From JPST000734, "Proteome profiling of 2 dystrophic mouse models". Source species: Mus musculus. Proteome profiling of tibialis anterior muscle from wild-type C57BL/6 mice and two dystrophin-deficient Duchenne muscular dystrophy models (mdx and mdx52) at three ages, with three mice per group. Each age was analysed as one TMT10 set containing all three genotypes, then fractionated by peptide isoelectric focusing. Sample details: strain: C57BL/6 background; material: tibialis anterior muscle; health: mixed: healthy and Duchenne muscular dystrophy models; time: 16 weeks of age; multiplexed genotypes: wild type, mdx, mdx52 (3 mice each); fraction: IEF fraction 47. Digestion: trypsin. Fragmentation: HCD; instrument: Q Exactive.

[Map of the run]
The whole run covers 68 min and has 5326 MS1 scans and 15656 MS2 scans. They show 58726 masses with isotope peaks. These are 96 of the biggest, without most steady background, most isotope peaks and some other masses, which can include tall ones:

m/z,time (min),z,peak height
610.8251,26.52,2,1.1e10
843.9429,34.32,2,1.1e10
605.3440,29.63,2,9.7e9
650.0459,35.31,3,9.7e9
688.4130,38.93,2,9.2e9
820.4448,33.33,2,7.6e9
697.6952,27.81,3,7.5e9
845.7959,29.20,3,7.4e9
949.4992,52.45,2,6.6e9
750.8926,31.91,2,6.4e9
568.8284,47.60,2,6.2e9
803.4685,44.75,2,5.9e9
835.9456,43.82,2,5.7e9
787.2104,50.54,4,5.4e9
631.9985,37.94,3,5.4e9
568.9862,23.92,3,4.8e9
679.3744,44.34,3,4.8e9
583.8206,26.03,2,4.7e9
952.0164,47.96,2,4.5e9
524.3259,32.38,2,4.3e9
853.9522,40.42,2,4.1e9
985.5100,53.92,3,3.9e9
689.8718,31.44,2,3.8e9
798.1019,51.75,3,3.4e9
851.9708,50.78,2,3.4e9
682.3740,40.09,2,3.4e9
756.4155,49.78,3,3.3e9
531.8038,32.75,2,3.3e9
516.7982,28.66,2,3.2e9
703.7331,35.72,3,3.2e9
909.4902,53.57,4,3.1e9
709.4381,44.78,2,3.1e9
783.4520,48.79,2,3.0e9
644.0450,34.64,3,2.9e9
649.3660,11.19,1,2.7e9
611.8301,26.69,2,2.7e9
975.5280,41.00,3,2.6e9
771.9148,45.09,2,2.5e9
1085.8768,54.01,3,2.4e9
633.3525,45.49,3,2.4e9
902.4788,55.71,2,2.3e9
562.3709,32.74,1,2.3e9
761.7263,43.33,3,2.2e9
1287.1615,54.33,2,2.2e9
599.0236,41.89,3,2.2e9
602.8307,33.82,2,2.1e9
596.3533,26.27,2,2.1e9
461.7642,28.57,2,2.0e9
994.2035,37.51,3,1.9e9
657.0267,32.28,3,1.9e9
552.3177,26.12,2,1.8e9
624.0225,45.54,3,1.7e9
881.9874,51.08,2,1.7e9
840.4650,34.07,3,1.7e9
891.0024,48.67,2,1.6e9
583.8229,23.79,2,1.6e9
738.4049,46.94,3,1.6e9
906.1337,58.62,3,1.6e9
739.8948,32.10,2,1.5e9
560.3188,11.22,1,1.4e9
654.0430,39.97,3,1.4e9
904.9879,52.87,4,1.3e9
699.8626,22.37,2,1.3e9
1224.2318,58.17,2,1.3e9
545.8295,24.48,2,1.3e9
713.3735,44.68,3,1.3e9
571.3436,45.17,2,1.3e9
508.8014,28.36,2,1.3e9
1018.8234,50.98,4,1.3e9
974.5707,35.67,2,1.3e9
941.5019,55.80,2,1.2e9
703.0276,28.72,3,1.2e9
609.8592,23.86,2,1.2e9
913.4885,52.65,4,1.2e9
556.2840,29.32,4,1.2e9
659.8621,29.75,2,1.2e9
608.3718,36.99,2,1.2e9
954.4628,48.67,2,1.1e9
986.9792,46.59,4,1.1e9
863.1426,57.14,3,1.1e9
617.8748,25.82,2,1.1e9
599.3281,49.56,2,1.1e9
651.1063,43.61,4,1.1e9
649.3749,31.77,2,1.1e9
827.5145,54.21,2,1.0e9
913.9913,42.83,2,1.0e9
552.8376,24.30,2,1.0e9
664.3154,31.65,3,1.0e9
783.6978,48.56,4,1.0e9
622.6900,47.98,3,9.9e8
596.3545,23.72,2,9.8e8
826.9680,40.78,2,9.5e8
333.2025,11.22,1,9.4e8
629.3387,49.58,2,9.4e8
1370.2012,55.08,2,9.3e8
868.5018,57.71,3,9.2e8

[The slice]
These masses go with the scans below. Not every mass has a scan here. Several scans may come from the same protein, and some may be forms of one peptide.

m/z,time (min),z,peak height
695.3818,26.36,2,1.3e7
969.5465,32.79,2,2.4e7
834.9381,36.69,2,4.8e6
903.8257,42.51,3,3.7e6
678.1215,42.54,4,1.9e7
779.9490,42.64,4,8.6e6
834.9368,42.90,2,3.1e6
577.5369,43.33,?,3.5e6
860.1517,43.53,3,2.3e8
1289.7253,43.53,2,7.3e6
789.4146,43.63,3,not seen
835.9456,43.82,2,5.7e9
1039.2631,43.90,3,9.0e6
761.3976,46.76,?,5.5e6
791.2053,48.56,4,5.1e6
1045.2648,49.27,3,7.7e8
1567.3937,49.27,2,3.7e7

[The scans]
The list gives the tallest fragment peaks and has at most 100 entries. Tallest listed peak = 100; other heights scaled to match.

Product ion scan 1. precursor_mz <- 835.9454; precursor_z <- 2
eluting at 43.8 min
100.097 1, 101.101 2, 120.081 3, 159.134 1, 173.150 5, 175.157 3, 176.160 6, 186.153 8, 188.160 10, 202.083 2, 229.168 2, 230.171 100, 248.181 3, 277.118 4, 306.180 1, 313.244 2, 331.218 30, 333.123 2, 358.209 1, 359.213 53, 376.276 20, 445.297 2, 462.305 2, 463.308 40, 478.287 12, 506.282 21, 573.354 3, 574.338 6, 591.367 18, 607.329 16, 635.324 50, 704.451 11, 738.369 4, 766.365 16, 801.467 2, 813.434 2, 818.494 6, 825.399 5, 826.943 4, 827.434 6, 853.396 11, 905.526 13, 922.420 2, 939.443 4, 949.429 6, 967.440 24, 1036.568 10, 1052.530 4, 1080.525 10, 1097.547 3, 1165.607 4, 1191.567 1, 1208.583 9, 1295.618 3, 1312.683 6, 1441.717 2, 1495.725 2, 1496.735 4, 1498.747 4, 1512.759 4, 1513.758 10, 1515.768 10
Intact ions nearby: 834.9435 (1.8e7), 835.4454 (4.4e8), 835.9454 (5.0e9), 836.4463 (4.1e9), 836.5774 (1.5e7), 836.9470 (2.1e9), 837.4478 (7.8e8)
Proposed peptide: (tmt)-EFEMSNLQSK(tmt)
Chance of being right: 99%
Alternatives: none found
From: Myosin-4 (Myh4, Q5SX39) (or a close relative)
Annotated peaks: {"imm F": 120.081, "int. SN": 202.083, "intact tag": 230.171, "int. FE": 277.118, "a1": 331.218, "int. MSN": 333.123, "b1": 359.213, "y1": 376.276, "y2-H2O": 445.297, "y2": 463.308, "a2": 478.287, "b2": 506.282, "y3-H2O": 573.354, "y3-NH3": 574.338, "y3": 591.367, "a3": 607.329, "b3": 635.324, "y4": 704.451, "a4": 738.369, "b4": 766.365, "y5-NH3": 801.467, "y5": 818.494, "a5": 825.399, "precursor-H2O²⁺": 826.943, "precursor-NH3²⁺": 827.434, "b5": 853.396, "y6": 905.526, "a6": 939.443, "b6-H2O": 949.429, "b6": 967.440, "y7": 1036.568, "a7": 1052.530, "b7": 1080.525, "y8": 1165.607, "b8-NH3": 1191.567, "b8": 1208.583, "b9": 1295.618, "y9": 1312.683}

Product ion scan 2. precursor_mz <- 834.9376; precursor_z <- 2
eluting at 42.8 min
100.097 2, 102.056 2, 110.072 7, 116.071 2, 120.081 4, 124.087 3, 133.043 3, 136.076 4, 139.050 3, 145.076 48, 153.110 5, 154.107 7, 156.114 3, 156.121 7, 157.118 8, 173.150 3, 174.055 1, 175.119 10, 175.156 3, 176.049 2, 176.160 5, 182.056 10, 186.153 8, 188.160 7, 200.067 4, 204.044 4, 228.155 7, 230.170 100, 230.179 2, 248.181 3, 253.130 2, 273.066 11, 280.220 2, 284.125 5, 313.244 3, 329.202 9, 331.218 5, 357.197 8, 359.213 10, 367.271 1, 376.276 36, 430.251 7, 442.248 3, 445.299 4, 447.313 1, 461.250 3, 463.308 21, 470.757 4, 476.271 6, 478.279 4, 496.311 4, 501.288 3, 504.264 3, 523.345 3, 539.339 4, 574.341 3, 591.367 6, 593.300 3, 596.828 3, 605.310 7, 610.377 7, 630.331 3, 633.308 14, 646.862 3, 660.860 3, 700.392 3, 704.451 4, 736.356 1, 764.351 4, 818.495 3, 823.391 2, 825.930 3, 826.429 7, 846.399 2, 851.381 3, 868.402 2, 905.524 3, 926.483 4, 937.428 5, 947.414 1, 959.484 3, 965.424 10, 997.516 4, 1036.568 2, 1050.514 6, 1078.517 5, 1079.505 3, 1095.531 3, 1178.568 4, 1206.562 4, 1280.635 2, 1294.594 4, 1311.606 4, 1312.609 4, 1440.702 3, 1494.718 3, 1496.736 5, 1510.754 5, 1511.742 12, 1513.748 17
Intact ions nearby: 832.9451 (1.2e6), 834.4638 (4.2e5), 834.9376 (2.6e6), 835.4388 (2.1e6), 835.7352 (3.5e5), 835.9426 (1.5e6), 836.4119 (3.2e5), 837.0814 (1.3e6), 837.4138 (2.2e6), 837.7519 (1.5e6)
Compared with scan 1, this peptide measures about 2.02 Da lighter. Shared peaks include scan 1's b1, y1, y2, y3, y4, y5 and y6. Shifted by that mass: that scan's b4 to 764.351, b5 to 851.381, b6 to 965.424, b7 to 1078.517, b8 to 1206.562.
Proposed peptide: (tmt)-EFE(-h2o)M(ox)SNLQSK(tmt)
Chance of being right: 85%
Alternatives: something else (prob. 15%)
From: Myosin-4 (Myh4, Q5SX39) (or a close relative)
Annotated peaks: {"imm E": 102.056, "imm F": 120.081, "intact tag": 230.170, "a1": 331.218, "b1": 359.213, "y1": 376.276, "y2-H2O": 445.299, "y2": 463.308, "y3-NH3": 574.341, "y3": 591.367, "y4": 704.451, "a4": 736.356, "b4": 764.351, "y5": 818.495, "a5": 823.391, "precursor-H2O²⁺": 825.930, "precursor-NH3²⁺": 826.429, "b5": 851.381, "y6": 905.524, "a6": 937.428, "b6-H2O": 947.414, "b6": 965.424, "a7": 1050.514, "b7": 1078.517, "a8": 1178.568, "b8": 1206.562}

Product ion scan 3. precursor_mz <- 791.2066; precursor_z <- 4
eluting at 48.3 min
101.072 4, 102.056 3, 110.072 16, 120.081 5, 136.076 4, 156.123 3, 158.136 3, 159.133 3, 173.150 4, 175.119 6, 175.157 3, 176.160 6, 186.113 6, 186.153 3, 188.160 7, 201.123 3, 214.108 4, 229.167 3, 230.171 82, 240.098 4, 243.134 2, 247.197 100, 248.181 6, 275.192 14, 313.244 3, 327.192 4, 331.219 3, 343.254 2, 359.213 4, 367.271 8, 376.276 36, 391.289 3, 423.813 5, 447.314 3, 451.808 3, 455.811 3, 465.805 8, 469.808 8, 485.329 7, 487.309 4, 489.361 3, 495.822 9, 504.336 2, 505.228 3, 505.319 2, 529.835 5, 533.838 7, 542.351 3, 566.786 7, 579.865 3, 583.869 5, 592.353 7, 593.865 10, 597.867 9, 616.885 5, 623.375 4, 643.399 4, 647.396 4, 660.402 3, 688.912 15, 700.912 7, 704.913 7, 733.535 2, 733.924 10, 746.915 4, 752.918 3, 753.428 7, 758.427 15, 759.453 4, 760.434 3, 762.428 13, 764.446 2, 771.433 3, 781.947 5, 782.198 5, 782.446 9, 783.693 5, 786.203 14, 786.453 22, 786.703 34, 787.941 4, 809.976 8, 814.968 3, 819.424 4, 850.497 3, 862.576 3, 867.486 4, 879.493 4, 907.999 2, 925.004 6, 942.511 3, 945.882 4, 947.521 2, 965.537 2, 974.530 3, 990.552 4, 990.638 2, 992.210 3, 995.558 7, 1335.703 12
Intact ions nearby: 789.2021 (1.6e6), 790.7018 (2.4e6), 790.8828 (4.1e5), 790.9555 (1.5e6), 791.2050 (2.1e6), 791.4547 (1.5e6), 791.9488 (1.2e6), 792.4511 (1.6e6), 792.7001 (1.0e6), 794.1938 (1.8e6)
Proposed peptide: none found

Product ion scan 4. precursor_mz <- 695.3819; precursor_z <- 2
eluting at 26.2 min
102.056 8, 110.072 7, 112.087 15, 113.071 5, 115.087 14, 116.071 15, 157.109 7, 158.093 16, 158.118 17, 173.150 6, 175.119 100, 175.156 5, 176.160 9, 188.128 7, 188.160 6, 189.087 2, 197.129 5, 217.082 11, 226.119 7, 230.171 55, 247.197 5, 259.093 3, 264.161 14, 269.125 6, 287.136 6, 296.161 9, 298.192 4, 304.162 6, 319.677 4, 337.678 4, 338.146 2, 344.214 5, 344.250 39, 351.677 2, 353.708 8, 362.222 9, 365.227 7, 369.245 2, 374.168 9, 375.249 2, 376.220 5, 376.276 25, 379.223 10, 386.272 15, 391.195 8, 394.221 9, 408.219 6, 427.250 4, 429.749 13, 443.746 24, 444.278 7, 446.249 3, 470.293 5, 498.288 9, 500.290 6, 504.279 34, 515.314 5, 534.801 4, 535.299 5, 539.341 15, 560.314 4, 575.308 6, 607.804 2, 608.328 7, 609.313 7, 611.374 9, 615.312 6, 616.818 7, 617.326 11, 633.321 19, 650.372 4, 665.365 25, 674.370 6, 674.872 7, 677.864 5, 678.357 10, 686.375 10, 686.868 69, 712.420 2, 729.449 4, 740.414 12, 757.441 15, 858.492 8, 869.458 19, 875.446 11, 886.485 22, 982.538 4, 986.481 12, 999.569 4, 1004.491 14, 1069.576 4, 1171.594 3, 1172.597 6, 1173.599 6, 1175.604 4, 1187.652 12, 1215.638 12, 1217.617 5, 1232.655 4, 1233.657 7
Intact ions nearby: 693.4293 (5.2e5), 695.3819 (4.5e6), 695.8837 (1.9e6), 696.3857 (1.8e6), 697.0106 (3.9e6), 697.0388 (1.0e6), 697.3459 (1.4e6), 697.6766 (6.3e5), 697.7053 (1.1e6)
Proposed peptide: (tmt)-RELEELSER
Chance of being right: 50%
Alternatives: (tmt)-RELEEISER (prob. 50%)
Mass alone cannot separate the I and L versions.
From: Myosin-4 (Myh4, Q5SX39) (or a close relative)
Annotated peaks, taking the likeliest candidate: {"imm E": 102.056, "imm R-NH3": 112.087, "y1-H2O": 157.109, "y1-NH3": 158.093, "y1": 175.119, "int. SE-CO": 189.087, "int. SE": 217.082, "intact tag": 230.171, "int. EE": 259.093, "y2-NH3": 287.136, "y2": 304.162, "y3-NH3": 374.168, "b4²⁺": 379.223, "b1": 386.272, "y3": 391.195, "b5²⁺": 443.746, "b2-NH3": 498.288, "b6²⁺": 500.290, "y4": 504.279, "b2": 515.314, "b7-H2O²⁺": 534.801, "b7-H2O²⁺+i": 535.299, "b8²⁺": 608.328, "b3-NH3": 611.374, "y5-H2O": 615.312, "y5": 633.321, "precursor-H2O²⁺": 686.375, "precursor-NH3²⁺": 686.868, "a4": 729.449, "b4-NH3": 740.414, "b4": 757.441, "a5": 858.492, "b5-NH3": 869.458, "y7": 875.446, "b5": 886.485, "b6-NH3": 982.538, "y8-H2O": 986.481, "b6": 999.569, "y8": 1004.491, "b7-NH3": 1069.576, "a8": 1187.652, "b8": 1215.638}

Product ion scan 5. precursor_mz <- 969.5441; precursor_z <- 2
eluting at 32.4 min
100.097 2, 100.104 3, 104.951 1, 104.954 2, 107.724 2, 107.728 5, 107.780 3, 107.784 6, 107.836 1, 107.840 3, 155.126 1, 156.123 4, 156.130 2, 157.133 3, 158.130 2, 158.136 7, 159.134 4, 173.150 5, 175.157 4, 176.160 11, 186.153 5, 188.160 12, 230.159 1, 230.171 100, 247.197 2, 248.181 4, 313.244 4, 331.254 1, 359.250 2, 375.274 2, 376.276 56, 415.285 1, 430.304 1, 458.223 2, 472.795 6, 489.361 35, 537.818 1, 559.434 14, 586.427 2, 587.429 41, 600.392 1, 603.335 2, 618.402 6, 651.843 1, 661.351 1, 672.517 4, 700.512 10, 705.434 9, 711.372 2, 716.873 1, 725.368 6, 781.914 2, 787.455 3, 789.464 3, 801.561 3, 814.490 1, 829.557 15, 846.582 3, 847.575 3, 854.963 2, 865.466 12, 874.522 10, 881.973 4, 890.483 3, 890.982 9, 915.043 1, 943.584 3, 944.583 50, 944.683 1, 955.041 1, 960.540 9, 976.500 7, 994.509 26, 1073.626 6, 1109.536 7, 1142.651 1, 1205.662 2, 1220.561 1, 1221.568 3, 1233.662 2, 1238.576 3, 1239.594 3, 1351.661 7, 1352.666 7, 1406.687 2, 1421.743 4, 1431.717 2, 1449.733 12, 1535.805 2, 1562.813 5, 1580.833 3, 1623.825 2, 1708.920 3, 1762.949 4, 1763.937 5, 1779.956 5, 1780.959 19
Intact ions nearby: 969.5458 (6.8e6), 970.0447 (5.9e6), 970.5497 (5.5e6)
Proposed peptide: (tmt)-K(tmt)LEDEC(cam)SELK(tmt)
Chance of being right: 99%
Alternatives: none found
From: Myosin-4 (Myh4, Q5SX39) (or a close relative)
Annotated peaks: {"intact tag": 230.171, "y1-NH3": 359.250, "y1": 376.276, "y2": 489.361, "a1": 559.434, "b1": 587.429, "y3-H2O": 600.392, "y3": 618.402, "b7-H2O²⁺": 651.843, "a2": 672.517, "b2": 700.512, "y4": 705.434, "b8²⁺": 725.368, "b9²⁺": 781.914, "a3": 801.561, "b3": 829.557, "y5": 865.466, "b4": 944.583, "precursor-H2O²⁺": 960.540, "y6-H2O": 976.500, "y6": 994.509, "b5": 1073.626, "y7": 1109.536, "a6": 1205.662, "y8-H2O": 1220.561, "b6": 1233.662, "y8": 1238.576, "y9": 1351.661, "y9+i": 1352.666, "a8": 1421.743, "b8-H2O": 1431.717, "b8": 1449.733, "b9": 1562.813}

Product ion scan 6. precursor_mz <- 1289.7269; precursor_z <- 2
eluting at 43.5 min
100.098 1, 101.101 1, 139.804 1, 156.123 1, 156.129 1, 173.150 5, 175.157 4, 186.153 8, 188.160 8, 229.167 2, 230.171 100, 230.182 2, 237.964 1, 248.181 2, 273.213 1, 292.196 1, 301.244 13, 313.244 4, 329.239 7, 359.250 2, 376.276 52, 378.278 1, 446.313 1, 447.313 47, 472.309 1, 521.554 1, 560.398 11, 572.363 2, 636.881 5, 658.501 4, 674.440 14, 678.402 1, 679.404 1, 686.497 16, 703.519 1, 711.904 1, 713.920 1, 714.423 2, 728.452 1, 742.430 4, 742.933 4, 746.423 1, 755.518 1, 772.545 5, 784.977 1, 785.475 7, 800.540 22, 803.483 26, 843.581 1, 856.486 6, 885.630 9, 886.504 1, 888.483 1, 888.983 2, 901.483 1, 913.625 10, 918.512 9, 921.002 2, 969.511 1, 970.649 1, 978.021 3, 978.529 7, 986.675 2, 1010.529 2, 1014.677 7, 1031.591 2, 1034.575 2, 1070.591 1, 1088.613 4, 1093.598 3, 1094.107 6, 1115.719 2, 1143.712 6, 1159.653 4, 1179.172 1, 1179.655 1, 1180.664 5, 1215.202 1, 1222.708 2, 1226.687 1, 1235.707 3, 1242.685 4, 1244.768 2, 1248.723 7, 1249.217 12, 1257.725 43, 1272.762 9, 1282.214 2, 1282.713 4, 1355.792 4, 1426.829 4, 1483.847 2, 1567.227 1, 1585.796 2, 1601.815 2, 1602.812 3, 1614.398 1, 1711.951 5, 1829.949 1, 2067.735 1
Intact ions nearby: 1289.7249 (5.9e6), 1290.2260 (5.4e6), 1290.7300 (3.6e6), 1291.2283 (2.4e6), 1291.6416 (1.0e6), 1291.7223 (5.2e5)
Proposed peptide: (tmt)-VK(tmt)NLTEEM(ox)AGLDENIAK(tmt)
Chance of being right: 99%
Alternatives: none found
From: Myosin-4 (Myh4, Q5SX39) (or a close relative)
Annotated peaks: {"intact tag": 230.171, "a1": 301.244, "b1": 329.239, "y1-NH3": 359.250, "y1": 376.276, "y2": 447.313, "int. K(tmt)N": 472.309, "y3": 560.398, "a2": 658.501, "y4": 674.440, "b2": 686.497, "a3": 772.545, "y5-H2O": 785.475, "b3": 800.540, "y5": 803.483, "a4": 885.630, "b12²⁺": 888.483, "b12²⁺+i": 888.983, "y6-NH3": 901.483, "b4": 913.625, "y6": 918.512, "a5": 986.675, "b5": 1014.677, "y7": 1031.591, "y8": 1088.613, "a6": 1115.719, "b6": 1143.712, "y9": 1159.653, "y10-CH4SO": 1242.685, "a7": 1244.768, "precursor-CH4SO²⁺": 1257.725, "b7": 1272.762, "b8-CH4SO": 1355.792, "b9-CH4SO": 1426.829, "b10-CH4SO": 1483.847, "y13-CH4SO": 1601.815}

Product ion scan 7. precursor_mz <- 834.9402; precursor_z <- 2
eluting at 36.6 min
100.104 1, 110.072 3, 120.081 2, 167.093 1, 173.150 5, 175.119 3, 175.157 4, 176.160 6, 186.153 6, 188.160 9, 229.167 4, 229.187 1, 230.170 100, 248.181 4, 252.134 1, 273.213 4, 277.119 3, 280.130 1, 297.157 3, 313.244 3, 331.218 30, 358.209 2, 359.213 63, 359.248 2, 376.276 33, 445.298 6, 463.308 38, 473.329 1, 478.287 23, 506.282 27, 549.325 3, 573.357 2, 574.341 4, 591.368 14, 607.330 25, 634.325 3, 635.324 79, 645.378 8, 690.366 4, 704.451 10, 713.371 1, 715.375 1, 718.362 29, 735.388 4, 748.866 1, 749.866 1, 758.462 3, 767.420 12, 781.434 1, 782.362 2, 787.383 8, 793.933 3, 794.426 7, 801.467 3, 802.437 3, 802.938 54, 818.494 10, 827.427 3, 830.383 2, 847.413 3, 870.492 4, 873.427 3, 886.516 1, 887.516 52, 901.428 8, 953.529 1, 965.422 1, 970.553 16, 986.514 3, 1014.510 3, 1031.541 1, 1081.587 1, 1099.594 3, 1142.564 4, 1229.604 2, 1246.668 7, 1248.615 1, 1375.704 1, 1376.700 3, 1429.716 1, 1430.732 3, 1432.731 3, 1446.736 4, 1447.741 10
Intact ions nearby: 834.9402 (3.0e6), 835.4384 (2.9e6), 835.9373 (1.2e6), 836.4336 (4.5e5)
The same precursor as scan 2, but 6 min earlier. A modification may sit on another residue here, which would move the fragments between the two sites. The peaks in common include scan 2's b1, b6, y1, y2, y3, y4 and y5.
Proposed peptide: (tmt)-EFEM(ox)S(-h2o)NLQSK(tmt)
Chance of being right: 90%
Alternatives: none found
From: Myosin-4 (Myh4, Q5SX39) (or a close relative)
Annotated peaks: {"imm F": 120.081, "intact tag": 230.170, "int. FE": 277.119, "int. S(-h2o)NL": 297.157, "a1": 331.218, "b1": 359.213, "y1-NH3": 359.248, "y1": 376.276, "y2-H2O": 445.298, "y2": 463.308, "a2": 478.287, "b2": 506.282, "y3-H2O": 573.357, "y3-NH3": 574.341, "y3": 591.368, "a3": 607.330, "b3": 635.324, "y4": 704.451, "b4-CH4SO": 718.362, "b4": 782.362, "b5-CH4SO": 787.383, "y5-NH3": 801.467, "precursor-CH4SO²⁺": 802.938, "y5": 818.494, "y6-NH3": 870.492, "y6": 887.516, "b6-CH4SO": 901.428, "b6": 965.422, "y7-CH4SO": 970.553, "b7-CH4SO": 1014.510, "y8-CH4SO": 1099.594, "b8-CH4SO": 1142.564, "b9-CH4SO": 1229.604, "y9-CH4SO": 1246.668}

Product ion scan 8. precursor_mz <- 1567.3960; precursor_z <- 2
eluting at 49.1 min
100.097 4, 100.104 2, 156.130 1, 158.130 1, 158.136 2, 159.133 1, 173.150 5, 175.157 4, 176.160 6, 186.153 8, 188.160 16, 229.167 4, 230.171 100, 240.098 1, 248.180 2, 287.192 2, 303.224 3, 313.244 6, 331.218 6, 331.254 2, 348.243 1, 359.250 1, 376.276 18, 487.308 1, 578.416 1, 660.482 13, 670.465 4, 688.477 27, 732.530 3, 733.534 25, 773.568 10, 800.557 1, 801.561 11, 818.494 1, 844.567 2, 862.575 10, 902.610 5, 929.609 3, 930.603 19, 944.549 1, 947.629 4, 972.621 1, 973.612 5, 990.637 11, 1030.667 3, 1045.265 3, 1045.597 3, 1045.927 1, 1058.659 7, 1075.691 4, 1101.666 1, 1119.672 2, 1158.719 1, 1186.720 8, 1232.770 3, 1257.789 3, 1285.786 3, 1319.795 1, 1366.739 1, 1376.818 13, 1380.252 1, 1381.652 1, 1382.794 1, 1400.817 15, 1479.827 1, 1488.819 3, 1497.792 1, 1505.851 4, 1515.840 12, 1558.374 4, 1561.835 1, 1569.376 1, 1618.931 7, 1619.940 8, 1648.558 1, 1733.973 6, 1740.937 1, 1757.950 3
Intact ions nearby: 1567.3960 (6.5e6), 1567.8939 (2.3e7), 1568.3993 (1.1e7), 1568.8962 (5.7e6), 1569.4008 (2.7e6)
Proposed peptide: (tmt)-TK(tmt)LEQQVDDLEGSLEQEK(tmt)K(tmt)
Chance of being right: 99%
Alternatives: none found
From: Myosin-4 (Myh4, Q5SX39) (or a close relative)
Annotated peaks: {"intact tag": 230.171, "a1": 303.224, "b1": 331.218, "y1-NH3": 359.250, "y1": 376.276, "int. EK(tmt)": 487.308, "a2": 660.482, "b2-H2O": 670.465, "b2": 688.477, "y2": 733.534, "a3": 773.568, "b3": 801.561, "y3-H2O": 844.567, "y3": 862.575, "a4": 902.610, "b4": 930.603, "y4-H2O": 972.621, "y4-NH3": 973.612, "y4": 990.637, "a5": 1030.667, "b5": 1058.659, "y5-H2O": 1101.666, "y5": 1119.672, "a6": 1158.719, "b6": 1186.720, "y6": 1232.770, "a7": 1257.789, "b7": 1285.786, "y7": 1319.795, "y8": 1376.818, "b8-H2O": 1382.794, "b8": 1400.817, "y9-NH3": 1488.819, "y9": 1505.851, "b9": 1515.840, "precursor-H2O²⁺": 1558.374, "y10": 1618.931, "y10+i": 1619.940, "y11": 1733.973, "b11-NH3": 1740.937}

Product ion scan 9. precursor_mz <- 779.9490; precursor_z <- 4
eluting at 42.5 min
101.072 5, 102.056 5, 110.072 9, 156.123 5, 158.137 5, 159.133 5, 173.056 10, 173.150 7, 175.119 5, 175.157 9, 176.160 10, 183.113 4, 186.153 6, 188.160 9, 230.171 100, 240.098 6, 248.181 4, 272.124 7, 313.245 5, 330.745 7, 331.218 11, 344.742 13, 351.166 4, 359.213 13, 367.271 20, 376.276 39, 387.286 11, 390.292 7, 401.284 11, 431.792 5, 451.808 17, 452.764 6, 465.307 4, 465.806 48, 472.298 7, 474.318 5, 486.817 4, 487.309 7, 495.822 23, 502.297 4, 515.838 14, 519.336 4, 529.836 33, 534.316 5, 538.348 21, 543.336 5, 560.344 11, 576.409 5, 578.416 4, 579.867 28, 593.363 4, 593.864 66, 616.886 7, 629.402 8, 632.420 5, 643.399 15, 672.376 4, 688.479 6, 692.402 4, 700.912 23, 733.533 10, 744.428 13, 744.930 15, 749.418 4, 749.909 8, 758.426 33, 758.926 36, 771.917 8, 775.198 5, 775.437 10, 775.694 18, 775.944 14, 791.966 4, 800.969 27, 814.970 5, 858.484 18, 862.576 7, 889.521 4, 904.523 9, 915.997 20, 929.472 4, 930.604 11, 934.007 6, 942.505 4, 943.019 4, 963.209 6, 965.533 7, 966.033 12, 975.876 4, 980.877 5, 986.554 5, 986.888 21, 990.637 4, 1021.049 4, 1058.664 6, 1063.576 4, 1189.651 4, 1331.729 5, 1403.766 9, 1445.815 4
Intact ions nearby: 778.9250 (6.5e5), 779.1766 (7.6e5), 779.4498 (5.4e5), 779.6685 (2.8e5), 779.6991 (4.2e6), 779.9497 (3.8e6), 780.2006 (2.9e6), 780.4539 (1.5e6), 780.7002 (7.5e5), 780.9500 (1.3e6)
Proposed peptide: unassigned

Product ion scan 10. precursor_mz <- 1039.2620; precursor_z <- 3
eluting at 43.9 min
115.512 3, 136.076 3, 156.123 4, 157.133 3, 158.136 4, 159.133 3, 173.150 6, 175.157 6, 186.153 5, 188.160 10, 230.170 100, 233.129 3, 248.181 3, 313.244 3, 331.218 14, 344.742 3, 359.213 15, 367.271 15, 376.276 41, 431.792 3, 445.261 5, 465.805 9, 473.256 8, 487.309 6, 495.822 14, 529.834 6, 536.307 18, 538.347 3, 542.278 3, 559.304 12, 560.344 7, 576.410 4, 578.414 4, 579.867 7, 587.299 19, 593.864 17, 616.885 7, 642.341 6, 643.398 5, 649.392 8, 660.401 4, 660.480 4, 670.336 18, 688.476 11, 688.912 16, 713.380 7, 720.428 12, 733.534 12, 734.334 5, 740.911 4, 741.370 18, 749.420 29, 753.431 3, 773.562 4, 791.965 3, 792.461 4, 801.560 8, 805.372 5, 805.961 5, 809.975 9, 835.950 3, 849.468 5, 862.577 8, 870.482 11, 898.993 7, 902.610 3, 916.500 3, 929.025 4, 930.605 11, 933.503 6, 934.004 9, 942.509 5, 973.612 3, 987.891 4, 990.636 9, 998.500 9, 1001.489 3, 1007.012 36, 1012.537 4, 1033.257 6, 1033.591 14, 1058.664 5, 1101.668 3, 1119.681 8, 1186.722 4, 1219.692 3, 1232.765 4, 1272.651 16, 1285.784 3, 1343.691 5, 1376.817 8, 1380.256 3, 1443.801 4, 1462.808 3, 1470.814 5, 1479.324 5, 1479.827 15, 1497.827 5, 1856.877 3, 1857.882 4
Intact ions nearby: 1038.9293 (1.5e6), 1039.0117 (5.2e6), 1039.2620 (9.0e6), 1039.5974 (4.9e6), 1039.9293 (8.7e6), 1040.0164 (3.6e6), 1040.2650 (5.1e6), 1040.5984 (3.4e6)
Proposed peptide: (tmt)-TK(tmt)LEQQVD(-h2o)DLEGSLEQEK(tmt)K(tmt)
Chance of being right: 45%
Alternatives: (tmt)-TK(tmt)LEQQVDD(-h2o)LEGSLEQEK(tmt)K(tmt) (prob. 45%)
The site of the modification is ambiguous.
From: Myosin-4 (Myh4, Q5SX39) (or a close relative)
Annotated peaks, taking the likeliest candidate: {"intact tag": 230.170, "b1": 331.218, "b2²⁺": 344.742, "y2²⁺": 367.271, "y1": 376.276, "y3²⁺": 431.792, "b4²⁺": 465.805, "y4-NH3²⁺": 487.309, "y4²⁺": 495.822, "b5²⁺": 529.834, "y5²⁺": 560.344, "b6²⁺": 593.864, "y6²⁺": 616.885, "b7²⁺": 643.398, "y7²⁺": 660.401, "a2": 660.480, "b2": 688.476, "y8²⁺": 688.912, "y2": 733.534, "b9-NH3²⁺": 740.911, "b9²⁺": 749.420, "y9²⁺": 753.431, "a3": 773.562, "b3": 801.560, "b10²⁺": 805.961, "y10²⁺": 809.975, "y3": 862.577, "b11²⁺": 870.482, "b12²⁺": 898.993, "a4": 902.610, "b4": 930.605, "b13-H2O²⁺": 933.503, "b13-NH3²⁺": 934.004, "b13²⁺": 942.509, "y4-NH3": 973.612, "y4": 990.636, "precursor-H2O³⁺": 1033.257, "precursor-NH3³⁺": 1033.591, "b5": 1058.664, "y5-H2O": 1101.668, "y5": 1119.681, "b6": 1186.722, "y6": 1232.765, "b7": 1285.784, "y8": 1376.817, "b9-H2O": 1479.827, "b9": 1497.827}

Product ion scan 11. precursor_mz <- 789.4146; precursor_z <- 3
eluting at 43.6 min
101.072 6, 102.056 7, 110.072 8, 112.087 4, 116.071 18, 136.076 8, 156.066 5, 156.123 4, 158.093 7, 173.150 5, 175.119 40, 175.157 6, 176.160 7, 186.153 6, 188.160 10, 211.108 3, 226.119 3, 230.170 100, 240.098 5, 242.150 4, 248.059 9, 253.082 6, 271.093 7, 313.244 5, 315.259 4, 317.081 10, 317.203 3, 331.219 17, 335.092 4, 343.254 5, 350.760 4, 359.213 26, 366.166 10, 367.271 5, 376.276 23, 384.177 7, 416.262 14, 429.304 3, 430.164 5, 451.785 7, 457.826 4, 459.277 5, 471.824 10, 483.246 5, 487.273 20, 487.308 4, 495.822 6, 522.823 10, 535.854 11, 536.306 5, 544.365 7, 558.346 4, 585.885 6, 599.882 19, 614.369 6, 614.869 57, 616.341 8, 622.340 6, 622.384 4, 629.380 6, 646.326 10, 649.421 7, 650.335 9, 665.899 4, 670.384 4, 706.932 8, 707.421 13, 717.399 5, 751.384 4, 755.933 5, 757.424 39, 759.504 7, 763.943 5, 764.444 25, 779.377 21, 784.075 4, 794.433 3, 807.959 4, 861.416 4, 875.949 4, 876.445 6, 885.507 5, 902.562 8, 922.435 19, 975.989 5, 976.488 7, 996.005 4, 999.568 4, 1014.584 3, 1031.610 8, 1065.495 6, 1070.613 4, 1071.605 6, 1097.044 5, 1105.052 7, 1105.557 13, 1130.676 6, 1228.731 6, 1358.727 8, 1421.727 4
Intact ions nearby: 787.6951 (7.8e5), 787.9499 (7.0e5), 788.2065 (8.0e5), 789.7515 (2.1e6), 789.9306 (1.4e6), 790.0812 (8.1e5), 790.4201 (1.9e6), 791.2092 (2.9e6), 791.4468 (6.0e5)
Proposed peptide: (tmt)-EQYEE(me)E(me)QEAK(tmt)AELQR
Chance of being right: 85%
Alternatives: something else (prob. 15%)
From: Myosin-4 (Myh4, Q5SX39) (or a close relative)
Annotated peaks: {"imm Q": 101.072, "imm E": 102.056, "imm R-NH3": 112.087, "imm Y": 136.076, "y1-NH3": 158.093, "y1": 175.119, "intact tag": 230.170, "a1": 331.219, "b1": 359.213, "y3": 416.262, "a2": 459.277, "b2": 487.273, "y6²⁺": 487.308, "y7²⁺": 522.823, "int. EAK(tmt)": 558.346, "y5": 616.341, "a3": 622.340, "int. EAK(tmt)A": 629.380, "b3": 650.335, "a4": 751.384, "b4": 779.377, "y11²⁺": 794.433, "b10²⁺": 875.949, "b10²⁺+i": 876.445, "b5": 922.435, "b12²⁺": 975.989, "b12²⁺+i": 976.488, "y14-NH3²⁺": 996.005, "b6": 1065.495}

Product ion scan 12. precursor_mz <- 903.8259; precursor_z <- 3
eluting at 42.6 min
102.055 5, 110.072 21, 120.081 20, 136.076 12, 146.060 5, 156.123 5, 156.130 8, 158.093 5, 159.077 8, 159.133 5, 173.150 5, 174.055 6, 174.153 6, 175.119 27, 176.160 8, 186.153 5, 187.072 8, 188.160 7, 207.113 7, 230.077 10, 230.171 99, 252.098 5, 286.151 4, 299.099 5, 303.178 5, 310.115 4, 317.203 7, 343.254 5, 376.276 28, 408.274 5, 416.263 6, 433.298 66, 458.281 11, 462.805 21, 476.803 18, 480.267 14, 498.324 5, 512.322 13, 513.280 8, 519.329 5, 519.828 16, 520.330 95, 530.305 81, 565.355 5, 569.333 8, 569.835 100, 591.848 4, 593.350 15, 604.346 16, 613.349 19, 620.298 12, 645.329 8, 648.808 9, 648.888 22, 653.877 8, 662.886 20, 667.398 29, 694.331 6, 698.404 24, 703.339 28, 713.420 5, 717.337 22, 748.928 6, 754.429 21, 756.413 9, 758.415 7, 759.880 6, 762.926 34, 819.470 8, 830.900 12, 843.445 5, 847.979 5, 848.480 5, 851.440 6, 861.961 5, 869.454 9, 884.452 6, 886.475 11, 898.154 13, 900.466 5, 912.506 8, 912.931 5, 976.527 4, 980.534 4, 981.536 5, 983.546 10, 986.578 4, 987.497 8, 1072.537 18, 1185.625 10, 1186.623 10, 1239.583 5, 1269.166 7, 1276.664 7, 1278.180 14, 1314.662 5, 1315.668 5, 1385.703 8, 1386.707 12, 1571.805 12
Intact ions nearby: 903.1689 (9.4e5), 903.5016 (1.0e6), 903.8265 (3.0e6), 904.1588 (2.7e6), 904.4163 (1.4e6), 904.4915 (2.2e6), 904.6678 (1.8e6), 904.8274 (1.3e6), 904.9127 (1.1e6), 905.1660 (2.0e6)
Proposed peptide: (tmt)-K(succ)K(tmt)HADSVAELGEQIDNLQR
Chance of being right: 90%
Alternatives: none found
From: Myosin-4 (Myh4, Q5SX39) (or a close relative)
Annotated peaks: {"imm E": 102.055, "imm H": 110.072, "y1-NH3": 158.093, "y1": 175.119, "intact tag": 230.171, "y2-NH3": 286.151, "y2": 303.178, "b2²⁺": 408.274, "y3": 416.263, "b1": 458.281, "b3²⁺": 476.803, "b4²⁺": 512.322, "y4-NH3": 513.280, "y4": 530.305, "b5²⁺": 569.835, "b6-H2O²⁺": 604.346, "b6²⁺": 613.349, "y5": 645.329, "b7-H2O²⁺": 653.877, "b7²⁺": 662.886, "b8²⁺": 698.404, "y6": 758.415, "b9²⁺": 762.926, "b10²⁺": 819.470, "b11²⁺": 847.979, "b11²⁺+i": 848.480, "y7-NH3": 869.454, "y7": 886.475, "precursor-NH3³⁺": 898.154, "b12²⁺": 912.506, "b13²⁺": 976.527, "y9": 1072.537, "y10": 1185.625, "y10+i": 1186.623, "y11": 1314.662, "y11+i": 1315.668, "y12": 1385.703, "y12+i": 1386.707, "y14": 1571.805}

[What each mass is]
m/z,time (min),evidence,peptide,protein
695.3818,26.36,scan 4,(tmt)-RELEELSER (I or L uncertain),Myh4 (or a close relative)
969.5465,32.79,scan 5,(tmt)-K(tmt)LEDEC(cam)SELK(tmt),Myh4 (or a close relative)
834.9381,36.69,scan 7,(tmt)-EFEM(ox)S(-h2o)NLQSK(tmt),Myh4 (or a close relative)
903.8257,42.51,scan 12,(tmt)-K(succ)K(tmt)HADSVAELGEQIDNLQR,Myh4 (or a close relative)
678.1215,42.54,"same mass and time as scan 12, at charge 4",(tmt)-K(succ)K(tmt)HADSVAELGEQIDNLQR,Myh4 (or a close relative)
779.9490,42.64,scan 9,unknown,-
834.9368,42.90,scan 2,(tmt)-EFE(-h2o)M(ox)SNLQSK(tmt),Myh4 (or a close relative)
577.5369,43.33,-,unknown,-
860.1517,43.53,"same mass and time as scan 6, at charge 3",(tmt)-VK(tmt)NLTEEM(ox)AGLDENIAK(tmt),Myh4 (or a close relative)
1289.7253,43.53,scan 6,(tmt)-VK(tmt)NLTEEM(ox)AGLDENIAK(tmt),Myh4 (or a close relative)
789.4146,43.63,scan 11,(tmt)-EQYEE(me)E(me)QEAK(tmt)AELQR,Myh4 (or a close relative)
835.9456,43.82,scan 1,(tmt)-EFEMSNLQSK(tmt),Myh4 (or a close relative)
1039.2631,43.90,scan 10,(tmt)-TK(tmt)LEQQVD(-h2o)DLEGSLEQEK(tmt)K(tmt) (site uncertain),Myh4 (or a close relative)
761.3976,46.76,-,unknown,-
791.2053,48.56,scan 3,unknown,-
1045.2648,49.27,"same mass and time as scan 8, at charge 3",(tmt)-TK(tmt)LEQQVDDLEGSLEQEK(tmt)K(tmt),Myh4 (or a close relative)
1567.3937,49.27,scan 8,(tmt)-TK(tmt)LEQQVDDLEGSLEQEK(tmt)K(tmt),Myh4 (or a close relative)

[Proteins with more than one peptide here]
- Scans 1, 2, 4, 5, 6, 7, 8, 10, 11 and 12: 7 peptides of Myosin-4 (Myh4, Q5SX39). These scans cover residues 946-955, 979-995, 1029-1047, 1088-1097, 1145-1153, 1198-1216 and 1349-1363 of its 1939 residues. Each could also come from a close relative.